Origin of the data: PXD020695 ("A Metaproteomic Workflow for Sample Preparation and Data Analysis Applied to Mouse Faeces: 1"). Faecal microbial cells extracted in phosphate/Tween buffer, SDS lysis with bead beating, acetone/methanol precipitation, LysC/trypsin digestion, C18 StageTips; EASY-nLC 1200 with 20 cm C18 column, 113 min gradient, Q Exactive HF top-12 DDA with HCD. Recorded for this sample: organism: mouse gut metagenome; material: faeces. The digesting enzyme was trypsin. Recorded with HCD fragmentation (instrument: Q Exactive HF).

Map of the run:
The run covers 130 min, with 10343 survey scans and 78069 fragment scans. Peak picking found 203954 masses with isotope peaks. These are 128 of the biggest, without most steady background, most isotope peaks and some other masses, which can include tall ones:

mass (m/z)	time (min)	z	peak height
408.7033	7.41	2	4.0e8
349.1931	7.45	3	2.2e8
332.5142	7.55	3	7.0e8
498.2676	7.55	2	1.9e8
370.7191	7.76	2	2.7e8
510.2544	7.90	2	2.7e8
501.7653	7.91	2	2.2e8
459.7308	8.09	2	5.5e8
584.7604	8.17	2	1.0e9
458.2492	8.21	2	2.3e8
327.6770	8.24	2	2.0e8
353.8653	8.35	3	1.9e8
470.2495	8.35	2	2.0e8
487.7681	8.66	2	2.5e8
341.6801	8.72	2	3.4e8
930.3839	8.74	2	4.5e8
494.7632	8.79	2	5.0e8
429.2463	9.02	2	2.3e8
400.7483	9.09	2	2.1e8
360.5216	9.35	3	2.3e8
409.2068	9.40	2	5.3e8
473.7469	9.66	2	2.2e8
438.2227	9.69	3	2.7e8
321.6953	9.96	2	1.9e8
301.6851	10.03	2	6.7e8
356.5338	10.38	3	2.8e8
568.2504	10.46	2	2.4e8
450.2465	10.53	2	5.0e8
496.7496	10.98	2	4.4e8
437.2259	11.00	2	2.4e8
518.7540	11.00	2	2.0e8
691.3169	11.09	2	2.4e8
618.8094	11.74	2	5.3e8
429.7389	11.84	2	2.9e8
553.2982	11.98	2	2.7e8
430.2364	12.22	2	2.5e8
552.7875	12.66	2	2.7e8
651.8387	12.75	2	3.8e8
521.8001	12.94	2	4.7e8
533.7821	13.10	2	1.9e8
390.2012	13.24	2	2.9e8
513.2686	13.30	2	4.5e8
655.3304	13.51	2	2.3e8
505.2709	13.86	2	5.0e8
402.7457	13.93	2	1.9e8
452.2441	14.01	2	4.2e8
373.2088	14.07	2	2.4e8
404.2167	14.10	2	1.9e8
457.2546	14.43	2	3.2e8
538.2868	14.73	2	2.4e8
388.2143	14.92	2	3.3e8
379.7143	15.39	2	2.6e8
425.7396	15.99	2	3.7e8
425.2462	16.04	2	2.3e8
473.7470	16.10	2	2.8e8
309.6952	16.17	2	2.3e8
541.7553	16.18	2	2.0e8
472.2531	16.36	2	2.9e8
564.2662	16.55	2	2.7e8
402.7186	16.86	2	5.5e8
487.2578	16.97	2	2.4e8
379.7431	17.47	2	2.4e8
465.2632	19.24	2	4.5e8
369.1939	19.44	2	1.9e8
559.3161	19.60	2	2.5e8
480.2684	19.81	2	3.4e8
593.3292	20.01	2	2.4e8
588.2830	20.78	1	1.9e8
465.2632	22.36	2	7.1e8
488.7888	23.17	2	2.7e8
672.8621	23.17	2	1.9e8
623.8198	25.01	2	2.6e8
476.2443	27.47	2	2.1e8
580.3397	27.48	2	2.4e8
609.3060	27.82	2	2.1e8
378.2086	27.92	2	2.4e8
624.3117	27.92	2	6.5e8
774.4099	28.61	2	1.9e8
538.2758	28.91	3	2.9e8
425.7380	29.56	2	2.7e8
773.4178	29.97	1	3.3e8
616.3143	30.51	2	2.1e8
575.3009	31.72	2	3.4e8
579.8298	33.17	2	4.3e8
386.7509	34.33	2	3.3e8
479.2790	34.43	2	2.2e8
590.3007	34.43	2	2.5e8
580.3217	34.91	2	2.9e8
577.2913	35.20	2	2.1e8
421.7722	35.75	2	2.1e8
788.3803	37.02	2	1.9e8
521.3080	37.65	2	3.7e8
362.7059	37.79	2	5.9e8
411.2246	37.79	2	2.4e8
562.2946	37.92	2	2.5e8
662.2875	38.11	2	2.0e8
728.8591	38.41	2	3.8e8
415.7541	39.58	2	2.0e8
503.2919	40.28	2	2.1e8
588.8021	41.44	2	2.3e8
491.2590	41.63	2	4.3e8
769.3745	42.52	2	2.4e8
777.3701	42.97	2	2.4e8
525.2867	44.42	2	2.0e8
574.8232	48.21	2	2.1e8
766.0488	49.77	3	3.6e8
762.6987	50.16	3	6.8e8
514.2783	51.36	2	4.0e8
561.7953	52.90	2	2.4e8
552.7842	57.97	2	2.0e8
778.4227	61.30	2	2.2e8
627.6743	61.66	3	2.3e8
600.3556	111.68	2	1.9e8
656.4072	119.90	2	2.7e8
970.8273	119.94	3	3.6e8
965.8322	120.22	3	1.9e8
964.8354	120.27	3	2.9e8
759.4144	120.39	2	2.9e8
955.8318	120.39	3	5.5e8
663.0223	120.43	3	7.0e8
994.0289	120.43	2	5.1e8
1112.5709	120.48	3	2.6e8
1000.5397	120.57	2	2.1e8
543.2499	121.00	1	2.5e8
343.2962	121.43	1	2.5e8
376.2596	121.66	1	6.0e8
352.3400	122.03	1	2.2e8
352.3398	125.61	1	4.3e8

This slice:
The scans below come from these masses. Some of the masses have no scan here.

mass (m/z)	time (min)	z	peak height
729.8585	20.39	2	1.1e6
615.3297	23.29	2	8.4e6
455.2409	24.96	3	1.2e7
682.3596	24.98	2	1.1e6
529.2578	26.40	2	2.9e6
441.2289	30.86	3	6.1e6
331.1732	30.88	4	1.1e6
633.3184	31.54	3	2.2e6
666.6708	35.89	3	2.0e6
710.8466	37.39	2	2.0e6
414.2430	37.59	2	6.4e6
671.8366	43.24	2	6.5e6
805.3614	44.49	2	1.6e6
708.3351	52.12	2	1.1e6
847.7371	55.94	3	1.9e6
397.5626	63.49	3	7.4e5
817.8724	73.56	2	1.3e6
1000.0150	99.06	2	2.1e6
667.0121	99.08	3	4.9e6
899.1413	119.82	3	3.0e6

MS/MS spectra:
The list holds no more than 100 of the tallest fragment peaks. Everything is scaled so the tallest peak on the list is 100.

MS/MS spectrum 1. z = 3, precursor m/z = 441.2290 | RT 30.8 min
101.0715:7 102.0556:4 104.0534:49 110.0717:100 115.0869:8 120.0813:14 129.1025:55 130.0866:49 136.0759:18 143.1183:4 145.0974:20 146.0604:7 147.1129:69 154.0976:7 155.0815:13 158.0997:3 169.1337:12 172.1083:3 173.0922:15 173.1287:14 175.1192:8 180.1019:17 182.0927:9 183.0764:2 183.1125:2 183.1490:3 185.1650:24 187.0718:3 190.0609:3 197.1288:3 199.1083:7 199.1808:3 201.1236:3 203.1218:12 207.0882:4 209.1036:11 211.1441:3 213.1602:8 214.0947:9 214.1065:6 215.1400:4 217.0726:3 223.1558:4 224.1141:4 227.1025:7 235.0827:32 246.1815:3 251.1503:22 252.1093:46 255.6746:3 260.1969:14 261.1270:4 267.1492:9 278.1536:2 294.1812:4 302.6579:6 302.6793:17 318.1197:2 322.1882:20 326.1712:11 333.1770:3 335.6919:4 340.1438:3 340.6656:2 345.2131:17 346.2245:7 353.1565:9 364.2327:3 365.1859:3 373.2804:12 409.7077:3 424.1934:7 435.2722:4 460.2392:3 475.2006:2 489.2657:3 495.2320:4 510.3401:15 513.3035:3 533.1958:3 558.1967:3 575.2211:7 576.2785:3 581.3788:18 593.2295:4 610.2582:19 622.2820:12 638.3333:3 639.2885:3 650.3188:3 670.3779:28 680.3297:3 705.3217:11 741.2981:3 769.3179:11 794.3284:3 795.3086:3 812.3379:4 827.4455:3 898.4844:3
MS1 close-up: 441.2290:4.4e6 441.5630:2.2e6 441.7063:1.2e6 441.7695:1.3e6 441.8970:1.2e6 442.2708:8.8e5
Peptide: NHTAADMAHLLK
P(correct): 99%
Peak assignments:
- 104.05: imm(M)
- 110.07: imm(H)
- 129.10: y_1-H2O
- 130.09: y_1-NH3
- 145.10: int TA-CO
- 147.11: y_1
- 155.08: int TA-H2O
- 173.09: int TA
- 187.07: int AD
- 209.10: int AH
- 223.16: int HL-CO
- 224.11: a_2
- 235.08: b_2-NH3
- 251.15: int HL
- 252.11: b_2
- 255.67: y_4^2
- 260.20: y_2
- 322.19: int AHL
- 340.14: int MAH
- 353.16: b_3
- 364.23: int HLL
- 373.28: y_3
- 424.19: b_4
- 435.27: int AHLL
- 475.20: b_9^2
- 495.23: b_5
- 510.34: y_4
- 581.38: y_5
- 593.23: b_6-NH3
- 610.26: b_6
- 741.30: b_7
- 794.33: b_8-H2O
- 795.31: b_8-NH3
- 812.34: b_8
- 827.45: y_7
- 898.48: y_8

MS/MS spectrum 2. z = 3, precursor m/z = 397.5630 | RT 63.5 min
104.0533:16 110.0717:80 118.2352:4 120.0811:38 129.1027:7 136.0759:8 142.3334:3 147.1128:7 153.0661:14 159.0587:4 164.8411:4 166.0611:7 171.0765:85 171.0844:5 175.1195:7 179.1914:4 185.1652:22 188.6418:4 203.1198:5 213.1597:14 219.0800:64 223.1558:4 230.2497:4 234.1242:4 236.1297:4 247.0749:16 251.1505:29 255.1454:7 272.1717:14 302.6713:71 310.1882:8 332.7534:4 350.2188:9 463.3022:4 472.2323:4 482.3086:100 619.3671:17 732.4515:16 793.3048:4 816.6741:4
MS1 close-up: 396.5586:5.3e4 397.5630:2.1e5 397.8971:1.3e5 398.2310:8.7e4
Peptide: DMIVLHPLPR
P(correct): 50%
Other possibilities: DMLVLHPLPR [50%]
Mass alone cannot separate the I and L versions.
Peak assignments, taking the likeliest candidate:
- 104.05: imm(M)
- 110.07: imm(H)
- 175.12: y_1
- 185.17: int IV-CO
- 213.16: int IV
- 219.08: a_2
- 223.16: int LH-CO
- 247.07: b_2
- 251.15: int LH
- 255.15: y_2-NH3
- 272.17: y_2
- 310.19: y_5^2
- 350.22: int VLH
- 463.30: int IVLH
- 482.31: y_4
- 619.37: y_5
- 732.45: y_6

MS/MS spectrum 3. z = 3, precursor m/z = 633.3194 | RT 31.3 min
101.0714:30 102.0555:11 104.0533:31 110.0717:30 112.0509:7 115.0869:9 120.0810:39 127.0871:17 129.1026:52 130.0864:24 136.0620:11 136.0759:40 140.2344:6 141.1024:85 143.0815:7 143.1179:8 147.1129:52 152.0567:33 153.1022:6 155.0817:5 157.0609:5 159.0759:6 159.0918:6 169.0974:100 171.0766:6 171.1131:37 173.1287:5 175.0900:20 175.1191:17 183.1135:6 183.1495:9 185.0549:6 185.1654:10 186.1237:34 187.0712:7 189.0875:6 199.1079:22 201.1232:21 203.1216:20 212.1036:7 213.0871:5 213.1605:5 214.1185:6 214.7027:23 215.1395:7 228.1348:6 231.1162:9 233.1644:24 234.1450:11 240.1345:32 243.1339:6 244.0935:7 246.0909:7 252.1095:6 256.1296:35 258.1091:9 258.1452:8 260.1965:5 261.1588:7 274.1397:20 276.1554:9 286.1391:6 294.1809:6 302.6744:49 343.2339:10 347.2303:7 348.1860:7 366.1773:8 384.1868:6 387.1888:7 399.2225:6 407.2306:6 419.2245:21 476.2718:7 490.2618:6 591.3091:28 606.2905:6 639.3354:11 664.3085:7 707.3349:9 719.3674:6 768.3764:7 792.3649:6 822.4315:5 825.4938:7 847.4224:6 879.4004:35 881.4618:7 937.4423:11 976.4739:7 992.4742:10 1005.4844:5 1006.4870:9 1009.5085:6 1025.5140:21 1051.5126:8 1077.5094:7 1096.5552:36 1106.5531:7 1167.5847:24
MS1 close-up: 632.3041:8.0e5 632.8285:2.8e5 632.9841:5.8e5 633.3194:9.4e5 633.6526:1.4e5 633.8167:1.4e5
Peptide: TPIEEHLTEGAQTAANSK via the M+1 peak
P(correct): 99%
Peak assignments:
- 101.07: imm(Q)
- 102.06: imm(E)
- 110.07: imm(H)
- 129.10: y_1-H2O
- 130.09: y_1-NH3
- 147.11: y_1
- 171.11: a_2
- 199.11: b_2
- 234.15: y_2
- 294.18: b_3-H2O
- 348.19: y_3
- 387.19: y_8-NH3^2
- 419.22: y_4
- 490.26: y_5
- 591.31: y_6
- 707.33: b_6
- 719.37: y_7
- 847.42: y_9
- 976.47: y_10
- 1077.51: y_11

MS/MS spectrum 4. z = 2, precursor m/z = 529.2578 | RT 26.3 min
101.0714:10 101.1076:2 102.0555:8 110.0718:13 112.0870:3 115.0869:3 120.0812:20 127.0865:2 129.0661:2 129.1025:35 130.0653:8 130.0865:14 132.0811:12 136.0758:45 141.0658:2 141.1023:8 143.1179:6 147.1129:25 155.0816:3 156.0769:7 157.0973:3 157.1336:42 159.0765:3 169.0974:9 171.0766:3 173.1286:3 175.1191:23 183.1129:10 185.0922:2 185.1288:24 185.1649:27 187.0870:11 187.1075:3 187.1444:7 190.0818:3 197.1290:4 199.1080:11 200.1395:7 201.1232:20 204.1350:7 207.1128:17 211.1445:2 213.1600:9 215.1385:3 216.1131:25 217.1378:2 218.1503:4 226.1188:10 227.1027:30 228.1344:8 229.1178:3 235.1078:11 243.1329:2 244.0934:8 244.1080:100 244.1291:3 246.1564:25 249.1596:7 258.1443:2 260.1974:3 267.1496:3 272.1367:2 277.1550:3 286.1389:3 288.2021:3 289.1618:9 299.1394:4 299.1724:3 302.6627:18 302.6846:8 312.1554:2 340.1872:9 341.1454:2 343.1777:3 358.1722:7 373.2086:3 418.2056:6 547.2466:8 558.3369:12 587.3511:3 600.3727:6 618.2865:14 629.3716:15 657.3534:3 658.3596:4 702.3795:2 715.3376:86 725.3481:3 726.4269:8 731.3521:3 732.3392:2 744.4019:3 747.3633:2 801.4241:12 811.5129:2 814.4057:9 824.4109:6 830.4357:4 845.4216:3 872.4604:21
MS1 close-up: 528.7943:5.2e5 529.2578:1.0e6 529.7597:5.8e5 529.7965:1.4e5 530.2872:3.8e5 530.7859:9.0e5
Peptide: GWVPAEENR
P(correct): 99%
Peak assignments:
- 102.06: imm(E)
- 112.09: imm(R-NH3)
- 175.12: y_1
- 216.11: a_2
- 244.11: b_2
- 272.14: y_2-NH3
- 289.16: y_2
- 343.18: b_3
- 358.17: y_6^2
- 418.21: y_3
- 547.25: y_4
- 618.29: y_5
- 715.34: y_6
- 814.41: y_7

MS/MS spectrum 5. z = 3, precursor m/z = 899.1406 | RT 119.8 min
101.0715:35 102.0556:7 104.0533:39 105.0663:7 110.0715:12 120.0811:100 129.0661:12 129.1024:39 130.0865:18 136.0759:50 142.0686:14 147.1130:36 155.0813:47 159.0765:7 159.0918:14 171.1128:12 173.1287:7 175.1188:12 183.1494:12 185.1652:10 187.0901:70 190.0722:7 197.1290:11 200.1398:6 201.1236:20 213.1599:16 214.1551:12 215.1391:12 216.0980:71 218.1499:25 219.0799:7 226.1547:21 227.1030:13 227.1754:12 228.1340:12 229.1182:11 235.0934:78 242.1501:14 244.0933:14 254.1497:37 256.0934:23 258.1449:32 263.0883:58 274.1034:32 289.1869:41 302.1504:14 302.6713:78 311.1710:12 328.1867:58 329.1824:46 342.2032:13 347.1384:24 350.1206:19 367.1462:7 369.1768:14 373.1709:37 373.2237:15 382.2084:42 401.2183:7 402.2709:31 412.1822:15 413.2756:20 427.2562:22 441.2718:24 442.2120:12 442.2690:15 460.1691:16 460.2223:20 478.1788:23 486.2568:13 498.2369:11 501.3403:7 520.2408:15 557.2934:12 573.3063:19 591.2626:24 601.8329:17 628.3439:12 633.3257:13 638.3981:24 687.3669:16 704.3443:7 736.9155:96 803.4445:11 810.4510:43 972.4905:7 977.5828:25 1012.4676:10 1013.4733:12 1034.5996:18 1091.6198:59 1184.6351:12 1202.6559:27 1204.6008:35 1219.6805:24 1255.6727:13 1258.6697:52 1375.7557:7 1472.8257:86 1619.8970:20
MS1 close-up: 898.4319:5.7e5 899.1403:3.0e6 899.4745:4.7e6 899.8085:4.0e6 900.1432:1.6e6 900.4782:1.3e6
Peptide: MMSQLLDSAVFPGVQGGPLEHVIAAK
P(correct): 99%
Peak assignments:
- 101.07: imm(Q)
- 102.06: imm(E)
- 104.05: imm(M)
- 110.07: imm(H)
- 120.08: imm(F)
- 129.10: y_1-H2O
- 130.09: y_1-NH3
- 147.11: y_1
- 155.08: int PG
- 159.08: int SA
- 171.11: int AV
- 185.17: int VI-CO
- 200.14: y_2-H2O
- 201.12: y_2-NH3
- 213.16: int VI
- 214.16: int QL-CO
- 216.10: int SQ
- 218.15: y_2
- 219.08: int MS
- 227.18: int LL
- 228.13: int VQ
- 229.12: int LD
- 235.09: a_2
- 242.15: int QL
- 254.15: int PGV
- 256.09: int DSA-H2O
- 258.14: int SAV
- 263.09: b_2
- 274.10: int DSA
- 289.19: y_3
- 302.15: int FPG
- 311.17: int SQL-H2O
- 329.18: int SQL
- 342.20: int LLD
- 347.14: int MSQ
- 350.12: b_3
- 373.17: int DSAV
- 382.21: int PGVQ
- 401.22: int VFPG
- 402.27: y_4
- 442.27: int SQLL
- 460.17: b_4-H2O
- 460.22: int MSQL
- 478.18: b_4
- 501.34: y_5
- 591.26: b_5
- 601.83: y_12-NH3^2
- 638.40: y_6
- 704.34: b_6
- 736.92: y_15^2
- 810.45: y_16^2
- 977.58: y_9
- 1034.60: y_10
- 1091.62: y_11
- 1202.66: y_12-NH3
- 1219.68: y_12
- 1472.83: y_15
- 1619.90: y_16

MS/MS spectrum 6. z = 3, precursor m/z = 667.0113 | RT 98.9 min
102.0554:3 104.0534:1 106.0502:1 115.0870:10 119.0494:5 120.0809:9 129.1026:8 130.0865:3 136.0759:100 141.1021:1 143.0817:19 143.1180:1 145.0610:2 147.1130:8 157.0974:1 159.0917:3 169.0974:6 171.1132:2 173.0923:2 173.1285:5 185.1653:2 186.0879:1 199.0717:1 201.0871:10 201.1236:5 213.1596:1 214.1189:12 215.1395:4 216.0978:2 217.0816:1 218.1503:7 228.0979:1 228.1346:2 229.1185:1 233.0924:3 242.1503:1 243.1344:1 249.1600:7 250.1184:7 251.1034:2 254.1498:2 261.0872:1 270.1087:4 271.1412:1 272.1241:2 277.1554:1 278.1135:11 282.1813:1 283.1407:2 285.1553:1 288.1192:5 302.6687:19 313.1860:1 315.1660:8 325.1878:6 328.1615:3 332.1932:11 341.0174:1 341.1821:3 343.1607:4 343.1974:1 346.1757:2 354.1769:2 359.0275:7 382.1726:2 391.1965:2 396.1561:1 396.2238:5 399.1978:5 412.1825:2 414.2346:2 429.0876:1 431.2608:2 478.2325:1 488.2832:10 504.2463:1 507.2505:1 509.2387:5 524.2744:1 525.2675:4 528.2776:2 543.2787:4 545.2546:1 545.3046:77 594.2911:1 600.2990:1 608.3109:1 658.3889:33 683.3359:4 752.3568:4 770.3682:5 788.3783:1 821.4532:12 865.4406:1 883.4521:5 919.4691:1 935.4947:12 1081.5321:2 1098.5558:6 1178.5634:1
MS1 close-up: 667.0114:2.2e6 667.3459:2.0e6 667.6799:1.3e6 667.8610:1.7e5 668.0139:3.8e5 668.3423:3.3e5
Peptide: AAAESLGTSLYNYIGGVNAK
P(correct): 99%
Peak assignments:
- 102.06: imm(E)
- 115.09: a_2
- 129.10: y_1-H2O
- 130.09: y_1-NH3
- 136.08: imm(Y)
- 143.08: b_2
- 143.12: int LG-CO
- 147.11: y_1
- 157.10: int GV
- 171.11: int LG
- 173.09: int AE-CO
- 186.09: int NA
- 199.07: int ES-H2O
- 201.09: int AE
- 201.12: y_2-NH3
- 214.12: b_3
- 217.08: int ES
- 218.15: y_2
- 228.13: int IGG
- 249.16: int LY-CO
- 250.12: int YN-CO
- 270.11: int AES-H2O
- 271.14: int GVN
- 272.12: int AAE
- 277.16: int LY
- 278.11: int YN
- 285.16: int VNA
- 288.12: int AES
- 315.17: y_3-NH3
- 328.16: int GGVN
- 332.19: y_3
- 343.16: b_4
- 391.20: int LYN
- 412.18: b_5-H2O
- 414.23: y_4-NH3
- 431.26: y_4
- 478.23: int SLYN
- 488.28: y_5
- 525.27: b_6-H2O
- 528.28: y_6-NH3
- 543.28: b_6
- 545.30: y_6
- 600.30: b_7
- 658.39: y_7
- 683.34: b_8-H2O
- 770.37: b_9-H2O
- 788.38: b_9
- 821.45: y_8
- 883.45: b_10-H2O
- 935.49: y_9
- 1081.53: y_10-NH3
- 1098.56: y_10
- 1178.56: b_12

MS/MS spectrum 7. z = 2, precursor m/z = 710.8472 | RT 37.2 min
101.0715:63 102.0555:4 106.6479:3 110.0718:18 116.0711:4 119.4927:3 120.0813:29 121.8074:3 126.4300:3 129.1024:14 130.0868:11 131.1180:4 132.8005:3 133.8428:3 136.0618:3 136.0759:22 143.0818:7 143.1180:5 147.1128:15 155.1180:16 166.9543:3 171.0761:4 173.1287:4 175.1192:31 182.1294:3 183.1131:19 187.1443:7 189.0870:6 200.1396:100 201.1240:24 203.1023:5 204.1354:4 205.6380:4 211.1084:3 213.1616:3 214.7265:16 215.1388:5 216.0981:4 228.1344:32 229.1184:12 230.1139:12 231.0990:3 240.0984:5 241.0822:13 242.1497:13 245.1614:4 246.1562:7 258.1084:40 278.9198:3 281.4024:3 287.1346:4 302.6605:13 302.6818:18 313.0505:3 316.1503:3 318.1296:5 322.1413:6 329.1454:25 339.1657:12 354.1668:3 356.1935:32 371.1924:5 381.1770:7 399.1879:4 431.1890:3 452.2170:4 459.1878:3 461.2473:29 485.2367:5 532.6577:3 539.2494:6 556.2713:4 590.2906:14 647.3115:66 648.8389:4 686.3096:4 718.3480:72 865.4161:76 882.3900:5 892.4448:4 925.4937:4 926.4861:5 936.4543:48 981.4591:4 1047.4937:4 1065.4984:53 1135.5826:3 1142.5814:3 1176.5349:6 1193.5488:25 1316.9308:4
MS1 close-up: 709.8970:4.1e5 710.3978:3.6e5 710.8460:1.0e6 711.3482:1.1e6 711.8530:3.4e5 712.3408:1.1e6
Peptide: NLQEAFAGESQAR
P(correct): 99%
Peak assignments:
- 101.07: imm(Q)
- 102.06: imm(E)
- 120.08: imm(F)
- 175.12: y_1
- 200.14: a_2
- 211.11: b_2-NH3
- 216.10: int SQ
- 228.13: b_2
- 230.11: int QE-CO
- 240.10: int QE-H2O
- 242.15: int LQ
- 246.16: y_2
- 258.11: int QE
- 287.13: int SQA
- 329.15: int QEA
- 339.17: b_3-NH3
- 356.19: b_3
- 371.19: int LQE
- 461.25: y_4
- 485.24: b_4
- 539.25: b_5-NH3
- 556.27: b_5
- 590.29: y_5
- 647.31: y_6
- 686.31: b_6-NH3
- 718.35: y_7
- 865.42: y_8
- 936.45: y_9
- 1065.50: y_10
- 1176.53: y_11-NH3
- 1193.55: y_11

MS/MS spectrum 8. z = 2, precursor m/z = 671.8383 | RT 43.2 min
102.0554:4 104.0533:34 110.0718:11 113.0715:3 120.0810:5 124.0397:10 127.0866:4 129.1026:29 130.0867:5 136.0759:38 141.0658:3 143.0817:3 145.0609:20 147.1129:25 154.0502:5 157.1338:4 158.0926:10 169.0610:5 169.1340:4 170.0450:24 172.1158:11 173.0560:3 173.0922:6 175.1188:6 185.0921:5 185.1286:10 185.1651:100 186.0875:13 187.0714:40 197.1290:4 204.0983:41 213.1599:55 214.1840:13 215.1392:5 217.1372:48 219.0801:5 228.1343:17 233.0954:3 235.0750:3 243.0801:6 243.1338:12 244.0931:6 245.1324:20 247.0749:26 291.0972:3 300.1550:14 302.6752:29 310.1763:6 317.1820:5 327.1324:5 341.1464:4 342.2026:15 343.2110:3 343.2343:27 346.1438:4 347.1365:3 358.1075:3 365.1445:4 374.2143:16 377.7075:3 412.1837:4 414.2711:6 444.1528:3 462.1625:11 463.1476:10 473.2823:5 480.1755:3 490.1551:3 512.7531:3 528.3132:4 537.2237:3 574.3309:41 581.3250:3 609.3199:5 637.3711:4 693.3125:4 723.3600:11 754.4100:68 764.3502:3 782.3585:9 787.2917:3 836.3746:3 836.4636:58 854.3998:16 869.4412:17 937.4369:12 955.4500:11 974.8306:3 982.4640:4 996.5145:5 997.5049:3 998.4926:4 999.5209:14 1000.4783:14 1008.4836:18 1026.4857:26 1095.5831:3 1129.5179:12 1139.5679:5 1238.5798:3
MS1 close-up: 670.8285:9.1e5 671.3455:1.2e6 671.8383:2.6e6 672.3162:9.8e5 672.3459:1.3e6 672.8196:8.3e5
Peptide: VLEMDPENAPVK via the M+1 peak
P(correct): 99%
Peak assignments:
- 102.06: imm(E)
- 104.05: imm(M)
- 129.10: y_1-H2O
- 130.09: y_1-NH3
- 147.11: y_1
- 185.17: a_2
- 213.16: b_2
- 341.15: int PEN
- 342.20: b_3
- 343.23: y_3
- 377.71: y_7^2
- 412.18: int PENA
- 414.27: y_4
- 528.31: y_5
- 754.41: y_7
- 869.44: y_8
- 982.46: y_9-H2O
- 1000.48: y_9
- 1129.52: y_10

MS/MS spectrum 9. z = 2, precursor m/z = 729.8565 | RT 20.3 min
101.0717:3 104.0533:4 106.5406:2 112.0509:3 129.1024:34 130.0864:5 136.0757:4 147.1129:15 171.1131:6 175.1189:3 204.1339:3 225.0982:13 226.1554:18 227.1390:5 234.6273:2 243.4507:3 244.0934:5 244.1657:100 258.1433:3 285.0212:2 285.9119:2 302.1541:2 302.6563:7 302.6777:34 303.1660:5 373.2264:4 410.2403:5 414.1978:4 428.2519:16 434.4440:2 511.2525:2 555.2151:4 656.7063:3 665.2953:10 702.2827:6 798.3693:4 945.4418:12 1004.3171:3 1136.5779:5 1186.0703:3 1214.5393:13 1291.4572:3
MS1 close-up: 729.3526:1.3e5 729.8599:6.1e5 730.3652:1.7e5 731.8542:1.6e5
Peptide: LGDQVFSHQSDPK via the M+1 peak
P(correct): 99%
Peak assignments:
- 101.07: imm(Q)
- 129.10: y_1-H2O
- 130.09: y_1-NH3
- 147.11: y_1
- 171.11: b_2
- 225.10: int SH
- 226.16: y_2-H2O
- 227.14: y_2-NH3
- 244.09: int DQ
- 244.17: y_2
- 258.14: a_3
- 414.20: b_4
- 798.37: y_7
- 945.44: y_8
- 1214.54: b_11

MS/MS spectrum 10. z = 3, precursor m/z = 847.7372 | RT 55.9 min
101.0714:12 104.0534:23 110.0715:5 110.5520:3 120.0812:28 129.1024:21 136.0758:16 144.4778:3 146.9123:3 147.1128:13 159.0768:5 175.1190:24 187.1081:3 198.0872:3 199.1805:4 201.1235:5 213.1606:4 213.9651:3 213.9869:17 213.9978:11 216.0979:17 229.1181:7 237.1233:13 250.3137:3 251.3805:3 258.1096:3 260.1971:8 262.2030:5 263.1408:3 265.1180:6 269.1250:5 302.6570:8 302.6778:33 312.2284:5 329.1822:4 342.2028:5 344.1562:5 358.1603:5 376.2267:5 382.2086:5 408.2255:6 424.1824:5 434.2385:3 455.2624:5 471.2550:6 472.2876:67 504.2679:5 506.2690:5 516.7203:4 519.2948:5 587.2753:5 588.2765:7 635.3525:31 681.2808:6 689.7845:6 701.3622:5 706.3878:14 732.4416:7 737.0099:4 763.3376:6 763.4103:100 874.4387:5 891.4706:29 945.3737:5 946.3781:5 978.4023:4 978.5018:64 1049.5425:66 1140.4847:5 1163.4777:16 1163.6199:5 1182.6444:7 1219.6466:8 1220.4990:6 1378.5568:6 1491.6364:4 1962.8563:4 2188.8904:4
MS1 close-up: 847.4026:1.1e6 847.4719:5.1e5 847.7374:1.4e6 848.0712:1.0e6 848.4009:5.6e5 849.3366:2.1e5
Peptide: MPDDRESNFAGTGLASQGAYPTVR via the M+1 peak
P(correct): 99%
Peak assignments:
- 101.07: imm(Q)
- 104.05: imm(M)
- 120.08: imm(F)
- 136.08: imm(Y)
- 159.08: int GT
- 175.12: y_1
- 198.09: int SQ-H2O
- 201.12: int TV
- 216.10: int SQ
- 329.18: int GTGL
- 344.16: int ASQG
- 382.21: y_7^2
- 455.26: y_4-NH3
- 472.29: y_4
- 635.35: y_5
- 681.28: b_13-NH3^2
- 689.78: b_13^2
- 706.39: y_6
- 763.41: y_7
- 874.44: y_8-NH3
- 891.47: y_8
- 945.37: b_8
- 946.38: b_8 13C
- 978.50: y_9
- 1049.54: y_10
- 1163.48: b_10
- 1219.65: y_12
- 1220.50: b_11

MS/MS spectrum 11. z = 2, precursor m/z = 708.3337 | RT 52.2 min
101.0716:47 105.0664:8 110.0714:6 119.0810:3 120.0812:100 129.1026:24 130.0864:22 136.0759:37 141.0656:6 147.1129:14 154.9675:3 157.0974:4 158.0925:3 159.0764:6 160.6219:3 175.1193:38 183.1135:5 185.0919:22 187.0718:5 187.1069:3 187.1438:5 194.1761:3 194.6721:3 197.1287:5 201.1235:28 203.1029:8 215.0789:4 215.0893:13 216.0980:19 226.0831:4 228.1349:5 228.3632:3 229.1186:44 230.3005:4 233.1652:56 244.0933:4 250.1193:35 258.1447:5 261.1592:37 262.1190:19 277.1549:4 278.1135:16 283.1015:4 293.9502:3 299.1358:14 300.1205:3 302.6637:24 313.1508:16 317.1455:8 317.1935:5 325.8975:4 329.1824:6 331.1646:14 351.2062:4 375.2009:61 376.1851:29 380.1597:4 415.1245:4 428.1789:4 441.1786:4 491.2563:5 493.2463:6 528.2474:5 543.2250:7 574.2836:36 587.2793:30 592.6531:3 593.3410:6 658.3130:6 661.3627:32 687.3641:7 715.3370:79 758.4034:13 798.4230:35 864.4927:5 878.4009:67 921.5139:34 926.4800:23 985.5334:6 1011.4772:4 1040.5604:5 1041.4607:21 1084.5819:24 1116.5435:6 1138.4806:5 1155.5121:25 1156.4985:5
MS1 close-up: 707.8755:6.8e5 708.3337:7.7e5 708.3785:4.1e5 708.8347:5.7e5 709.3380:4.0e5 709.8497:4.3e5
Peptide: no confident match

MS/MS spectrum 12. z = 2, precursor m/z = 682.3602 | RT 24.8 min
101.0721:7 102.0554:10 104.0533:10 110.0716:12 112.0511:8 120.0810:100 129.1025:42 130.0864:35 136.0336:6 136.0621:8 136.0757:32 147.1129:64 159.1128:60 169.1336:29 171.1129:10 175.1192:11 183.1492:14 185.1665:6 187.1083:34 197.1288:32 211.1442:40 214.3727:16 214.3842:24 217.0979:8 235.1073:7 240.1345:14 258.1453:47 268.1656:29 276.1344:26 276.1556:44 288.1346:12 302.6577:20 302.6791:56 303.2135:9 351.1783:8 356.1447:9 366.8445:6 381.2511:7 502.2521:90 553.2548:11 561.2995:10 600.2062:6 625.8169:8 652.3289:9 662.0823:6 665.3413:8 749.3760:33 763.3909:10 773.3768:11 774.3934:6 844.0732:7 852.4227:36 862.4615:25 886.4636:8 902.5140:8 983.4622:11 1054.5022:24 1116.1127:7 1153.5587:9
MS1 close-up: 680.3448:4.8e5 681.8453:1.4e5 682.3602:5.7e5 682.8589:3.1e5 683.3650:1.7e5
Peptide: IPVAMHNVPEEK
P(correct): 99%
Peak assignments:
- 102.06: imm(E)
- 104.05: imm(M)
- 110.07: imm(H)
- 129.10: y_1-H2O
- 130.09: y_1-NH3
- 147.11: y_1
- 183.15: a_2
- 211.14: b_2
- 258.15: y_2-H2O
- 268.17: int PVA
- 276.16: y_2
- 351.18: int HNV
- 356.14: int PEE
- 381.25: b_4
- 502.25: y_4
- 625.82: y_11^2
- 763.39: b_7
- 852.42: y_7
- 862.46: b_8
- 983.46: y_8
- 1054.50: y_9
- 1153.56: y_10

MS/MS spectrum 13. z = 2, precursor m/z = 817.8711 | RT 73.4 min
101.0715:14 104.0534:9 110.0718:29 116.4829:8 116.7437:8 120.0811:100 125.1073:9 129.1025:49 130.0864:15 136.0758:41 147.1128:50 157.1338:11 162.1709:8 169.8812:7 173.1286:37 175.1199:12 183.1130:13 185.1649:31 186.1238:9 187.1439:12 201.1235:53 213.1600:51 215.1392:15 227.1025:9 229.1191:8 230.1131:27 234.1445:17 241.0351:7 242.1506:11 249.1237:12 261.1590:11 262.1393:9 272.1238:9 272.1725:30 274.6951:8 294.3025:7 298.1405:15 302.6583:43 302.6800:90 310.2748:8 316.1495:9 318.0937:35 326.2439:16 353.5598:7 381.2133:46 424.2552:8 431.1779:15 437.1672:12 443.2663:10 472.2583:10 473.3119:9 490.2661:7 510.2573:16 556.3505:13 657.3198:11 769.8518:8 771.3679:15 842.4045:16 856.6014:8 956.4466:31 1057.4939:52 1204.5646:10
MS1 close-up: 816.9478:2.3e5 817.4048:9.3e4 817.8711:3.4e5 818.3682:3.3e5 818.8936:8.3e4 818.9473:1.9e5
Peptide: LSDDFTNANFEFSK
P(correct): 99%
Peak assignments:
- 120.08: imm(F)
- 129.10: y_1-H2O
- 130.09: y_1-NH3
- 147.11: y_1
- 173.13: a_2
- 183.11: b_2-H2O
- 201.12: b_2
- 234.14: y_2
- 249.12: int FT
- 298.14: b_3-H2O
- 316.15: b_3
- 318.09: int SDD
- 381.21: y_3
- 431.18: b_4
- 510.26: y_4
- 657.32: y_5
- 771.37: y_6
- 842.40: y_7
- 956.45: y_8
- 1057.49: y_9
- 1204.56: y_10

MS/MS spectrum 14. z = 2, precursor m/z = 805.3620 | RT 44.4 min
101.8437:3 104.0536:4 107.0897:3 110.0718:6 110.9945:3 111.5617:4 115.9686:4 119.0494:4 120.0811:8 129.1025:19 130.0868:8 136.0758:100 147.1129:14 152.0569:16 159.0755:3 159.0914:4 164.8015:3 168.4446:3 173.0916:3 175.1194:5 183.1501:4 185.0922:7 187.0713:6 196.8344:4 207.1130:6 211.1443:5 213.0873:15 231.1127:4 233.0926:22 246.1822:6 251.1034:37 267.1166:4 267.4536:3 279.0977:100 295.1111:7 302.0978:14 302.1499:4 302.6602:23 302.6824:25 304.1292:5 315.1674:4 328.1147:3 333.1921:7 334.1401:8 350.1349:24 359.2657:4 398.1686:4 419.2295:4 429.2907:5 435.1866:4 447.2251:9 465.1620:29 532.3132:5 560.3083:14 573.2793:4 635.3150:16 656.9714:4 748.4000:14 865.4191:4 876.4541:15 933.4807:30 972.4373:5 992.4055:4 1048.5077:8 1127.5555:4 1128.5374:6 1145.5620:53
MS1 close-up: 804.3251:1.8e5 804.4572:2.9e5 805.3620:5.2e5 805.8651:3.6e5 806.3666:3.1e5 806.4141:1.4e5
Peptide: YDADPDGGAINSTWK
P(correct): 99%
Peak assignments:
- 129.10: y_1-H2O
- 130.09: y_1-NH3
- 136.08: imm(Y)
- 147.11: y_1
- 159.08: int DA-CO
- 159.09: imm(W)
- 185.09: int DP-CO
- 187.07: int DA
- 213.09: int DP
- 251.10: a_2
- 279.10: b_2
- 302.10: int DAD
- 315.17: int INS
- 328.11: int DPD
- 333.19: y_2
- 350.13: b_3
- 398.17: int PDGGA
- 465.16: b_4
- 573.28: y_11^2
- 635.32: y_5
- 748.40: y_6
- 876.45: y_8
- 933.48: y_9
- 1048.51: y_10
- 1127.56: y_11-H2O
- 1128.54: y_11-NH3
- 1145.56: y_11

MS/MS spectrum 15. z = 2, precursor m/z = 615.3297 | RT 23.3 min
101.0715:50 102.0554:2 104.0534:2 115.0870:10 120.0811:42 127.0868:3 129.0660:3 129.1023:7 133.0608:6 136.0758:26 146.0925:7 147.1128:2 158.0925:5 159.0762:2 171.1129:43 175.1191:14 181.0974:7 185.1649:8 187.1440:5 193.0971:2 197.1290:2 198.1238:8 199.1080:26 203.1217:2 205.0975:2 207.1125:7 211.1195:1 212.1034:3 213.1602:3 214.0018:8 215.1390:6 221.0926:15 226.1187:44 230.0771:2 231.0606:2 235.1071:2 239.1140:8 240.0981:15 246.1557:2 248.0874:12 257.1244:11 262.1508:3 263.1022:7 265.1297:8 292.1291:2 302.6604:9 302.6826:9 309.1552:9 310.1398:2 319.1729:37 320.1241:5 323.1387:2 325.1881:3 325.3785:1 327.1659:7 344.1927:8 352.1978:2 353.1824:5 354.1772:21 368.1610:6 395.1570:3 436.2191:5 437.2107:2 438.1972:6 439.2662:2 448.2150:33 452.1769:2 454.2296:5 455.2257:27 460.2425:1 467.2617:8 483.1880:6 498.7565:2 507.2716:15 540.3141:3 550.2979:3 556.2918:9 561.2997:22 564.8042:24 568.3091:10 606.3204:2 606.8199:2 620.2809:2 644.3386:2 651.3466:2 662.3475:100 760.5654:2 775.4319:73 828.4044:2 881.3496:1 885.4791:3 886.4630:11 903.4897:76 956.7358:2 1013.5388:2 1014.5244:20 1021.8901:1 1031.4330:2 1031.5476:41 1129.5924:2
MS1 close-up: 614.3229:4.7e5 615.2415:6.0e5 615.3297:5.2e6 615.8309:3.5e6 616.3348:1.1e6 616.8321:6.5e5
Peptide: TPQQITIEGSR
P(correct): 99%
Peak assignments:
- 101.07: imm(Q)
- 102.06: imm(E)
- 158.09: y_1-NH3
- 171.11: a_2
- 175.12: y_1
- 181.10: b_2-H2O
- 187.14: int IT-CO
- 197.13: int IT-H2O
- 198.12: int PQ-CO
- 199.11: b_2
- 215.14: int IT
- 226.12: int PQ
- 257.12: int QQ
- 262.15: y_2
- 309.16: b_3-H2O
- 310.14: b_3-NH3
- 319.17: y_3
- 327.17: b_3
- 354.18: int PQQ
- 437.21: b_4-H2O
- 438.20: b_4-NH3
- 448.22: y_4
- 455.23: b_4
- 467.26: int PQQI
- 507.27: y_9-H2O^2
- 540.31: a_5
- 550.30: b_5-H2O
- 556.29: y_10-NH3^2
- 561.30: y_5
- 564.80: y_10^2
- 568.31: b_5
- 606.32: parent-H2O^2
- 606.82: parent-NH3^2
- 644.34: y_6-H2O
- 651.35: b_6-H2O
- 662.35: y_6
- 775.43: y_7
- 885.48: y_8-H2O
- 886.46: y_8-NH3
- 903.49: y_8
- 1013.54: y_9-H2O
- 1014.52: y_9-NH3
- 1031.55: y_9

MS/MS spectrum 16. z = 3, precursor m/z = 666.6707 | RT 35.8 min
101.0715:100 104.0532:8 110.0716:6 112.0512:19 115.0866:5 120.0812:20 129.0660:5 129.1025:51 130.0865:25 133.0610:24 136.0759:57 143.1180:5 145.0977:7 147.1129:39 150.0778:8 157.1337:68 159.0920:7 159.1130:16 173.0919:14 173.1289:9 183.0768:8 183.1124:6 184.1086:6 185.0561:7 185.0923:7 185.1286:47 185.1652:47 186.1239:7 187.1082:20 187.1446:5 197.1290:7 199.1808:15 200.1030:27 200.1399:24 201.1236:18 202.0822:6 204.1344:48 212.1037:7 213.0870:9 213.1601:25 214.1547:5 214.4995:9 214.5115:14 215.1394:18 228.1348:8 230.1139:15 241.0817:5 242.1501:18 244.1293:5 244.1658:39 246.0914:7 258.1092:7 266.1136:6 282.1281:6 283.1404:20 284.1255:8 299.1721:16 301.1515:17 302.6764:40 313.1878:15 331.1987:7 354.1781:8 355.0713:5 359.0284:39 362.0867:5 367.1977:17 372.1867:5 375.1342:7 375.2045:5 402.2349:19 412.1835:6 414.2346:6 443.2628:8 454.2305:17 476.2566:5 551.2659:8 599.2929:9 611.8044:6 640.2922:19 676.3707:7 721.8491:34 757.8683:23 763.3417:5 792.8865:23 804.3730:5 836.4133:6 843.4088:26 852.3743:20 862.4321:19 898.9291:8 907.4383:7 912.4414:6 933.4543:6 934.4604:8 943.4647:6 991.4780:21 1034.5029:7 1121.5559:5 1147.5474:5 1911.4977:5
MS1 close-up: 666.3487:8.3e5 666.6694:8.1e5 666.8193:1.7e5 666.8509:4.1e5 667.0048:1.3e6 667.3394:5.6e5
Peptide: IAQTAAGYTLRPDGESYGK
P(correct): 99%
Peak assignments:
- 101.07: imm(Q)
- 129.10: y_1-H2O
- 130.09: y_1-NH3
- 136.08: imm(Y)
- 147.11: y_1
- 157.13: a_2
- 185.13: b_2
- 186.12: y_2-H2O
- 187.11: y_2-NH3
- 200.10: int AAG
- 204.13: y_2
- 244.13: int TAA
- 283.14: int AQT-H2O
- 301.15: int AQT
- 313.19: b_3
- 367.20: y_3
- 372.19: int AQTA
- 414.23: b_4
- 454.23: y_4
- 611.80: y_11^2
- 640.29: y_6
- 721.85: y_13^2
- 792.89: y_15^2
- 843.41: y_16^2
- 852.37: y_8
- 898.93: y_17-NH3^2
- 907.44: y_17^2
- 1121.56: y_10

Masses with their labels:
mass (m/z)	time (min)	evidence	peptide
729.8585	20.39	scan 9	LGDQVFSHQSDPK via the M+1 peak
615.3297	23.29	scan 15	TPQQITIEGSR
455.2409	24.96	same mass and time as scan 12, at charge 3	IPVAMHNVPEEK
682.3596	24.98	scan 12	IPVAMHNVPEEK
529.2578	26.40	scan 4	GWVPAEENR
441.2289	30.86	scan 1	NHTAADMAHLLK
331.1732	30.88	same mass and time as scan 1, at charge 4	NHTAADMAHLLK
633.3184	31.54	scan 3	TPIEEHLTEGAQTAANSK via the M+1 peak
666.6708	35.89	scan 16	IAQTAAGYTLRPDGESYGK
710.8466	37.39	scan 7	NLQEAFAGESQAR
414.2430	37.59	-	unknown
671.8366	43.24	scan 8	VLEMDPENAPVK via the M+1 peak
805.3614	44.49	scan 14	YDADPDGGAINSTWK
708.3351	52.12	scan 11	unknown
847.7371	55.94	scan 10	MPDDRESNFAGTGLASQGAYPTVR via the M+1 peak
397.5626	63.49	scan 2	DMIVLHPLPR (I or L uncertain)
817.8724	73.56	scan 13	LSDDFTNANFEFSK
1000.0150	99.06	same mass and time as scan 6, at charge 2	AAAESLGTSLYNYIGGVNAK
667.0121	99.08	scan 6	AAAESLGTSLYNYIGGVNAK
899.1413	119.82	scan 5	MMSQLLDSAVFPGVQGGPLEHVIAAK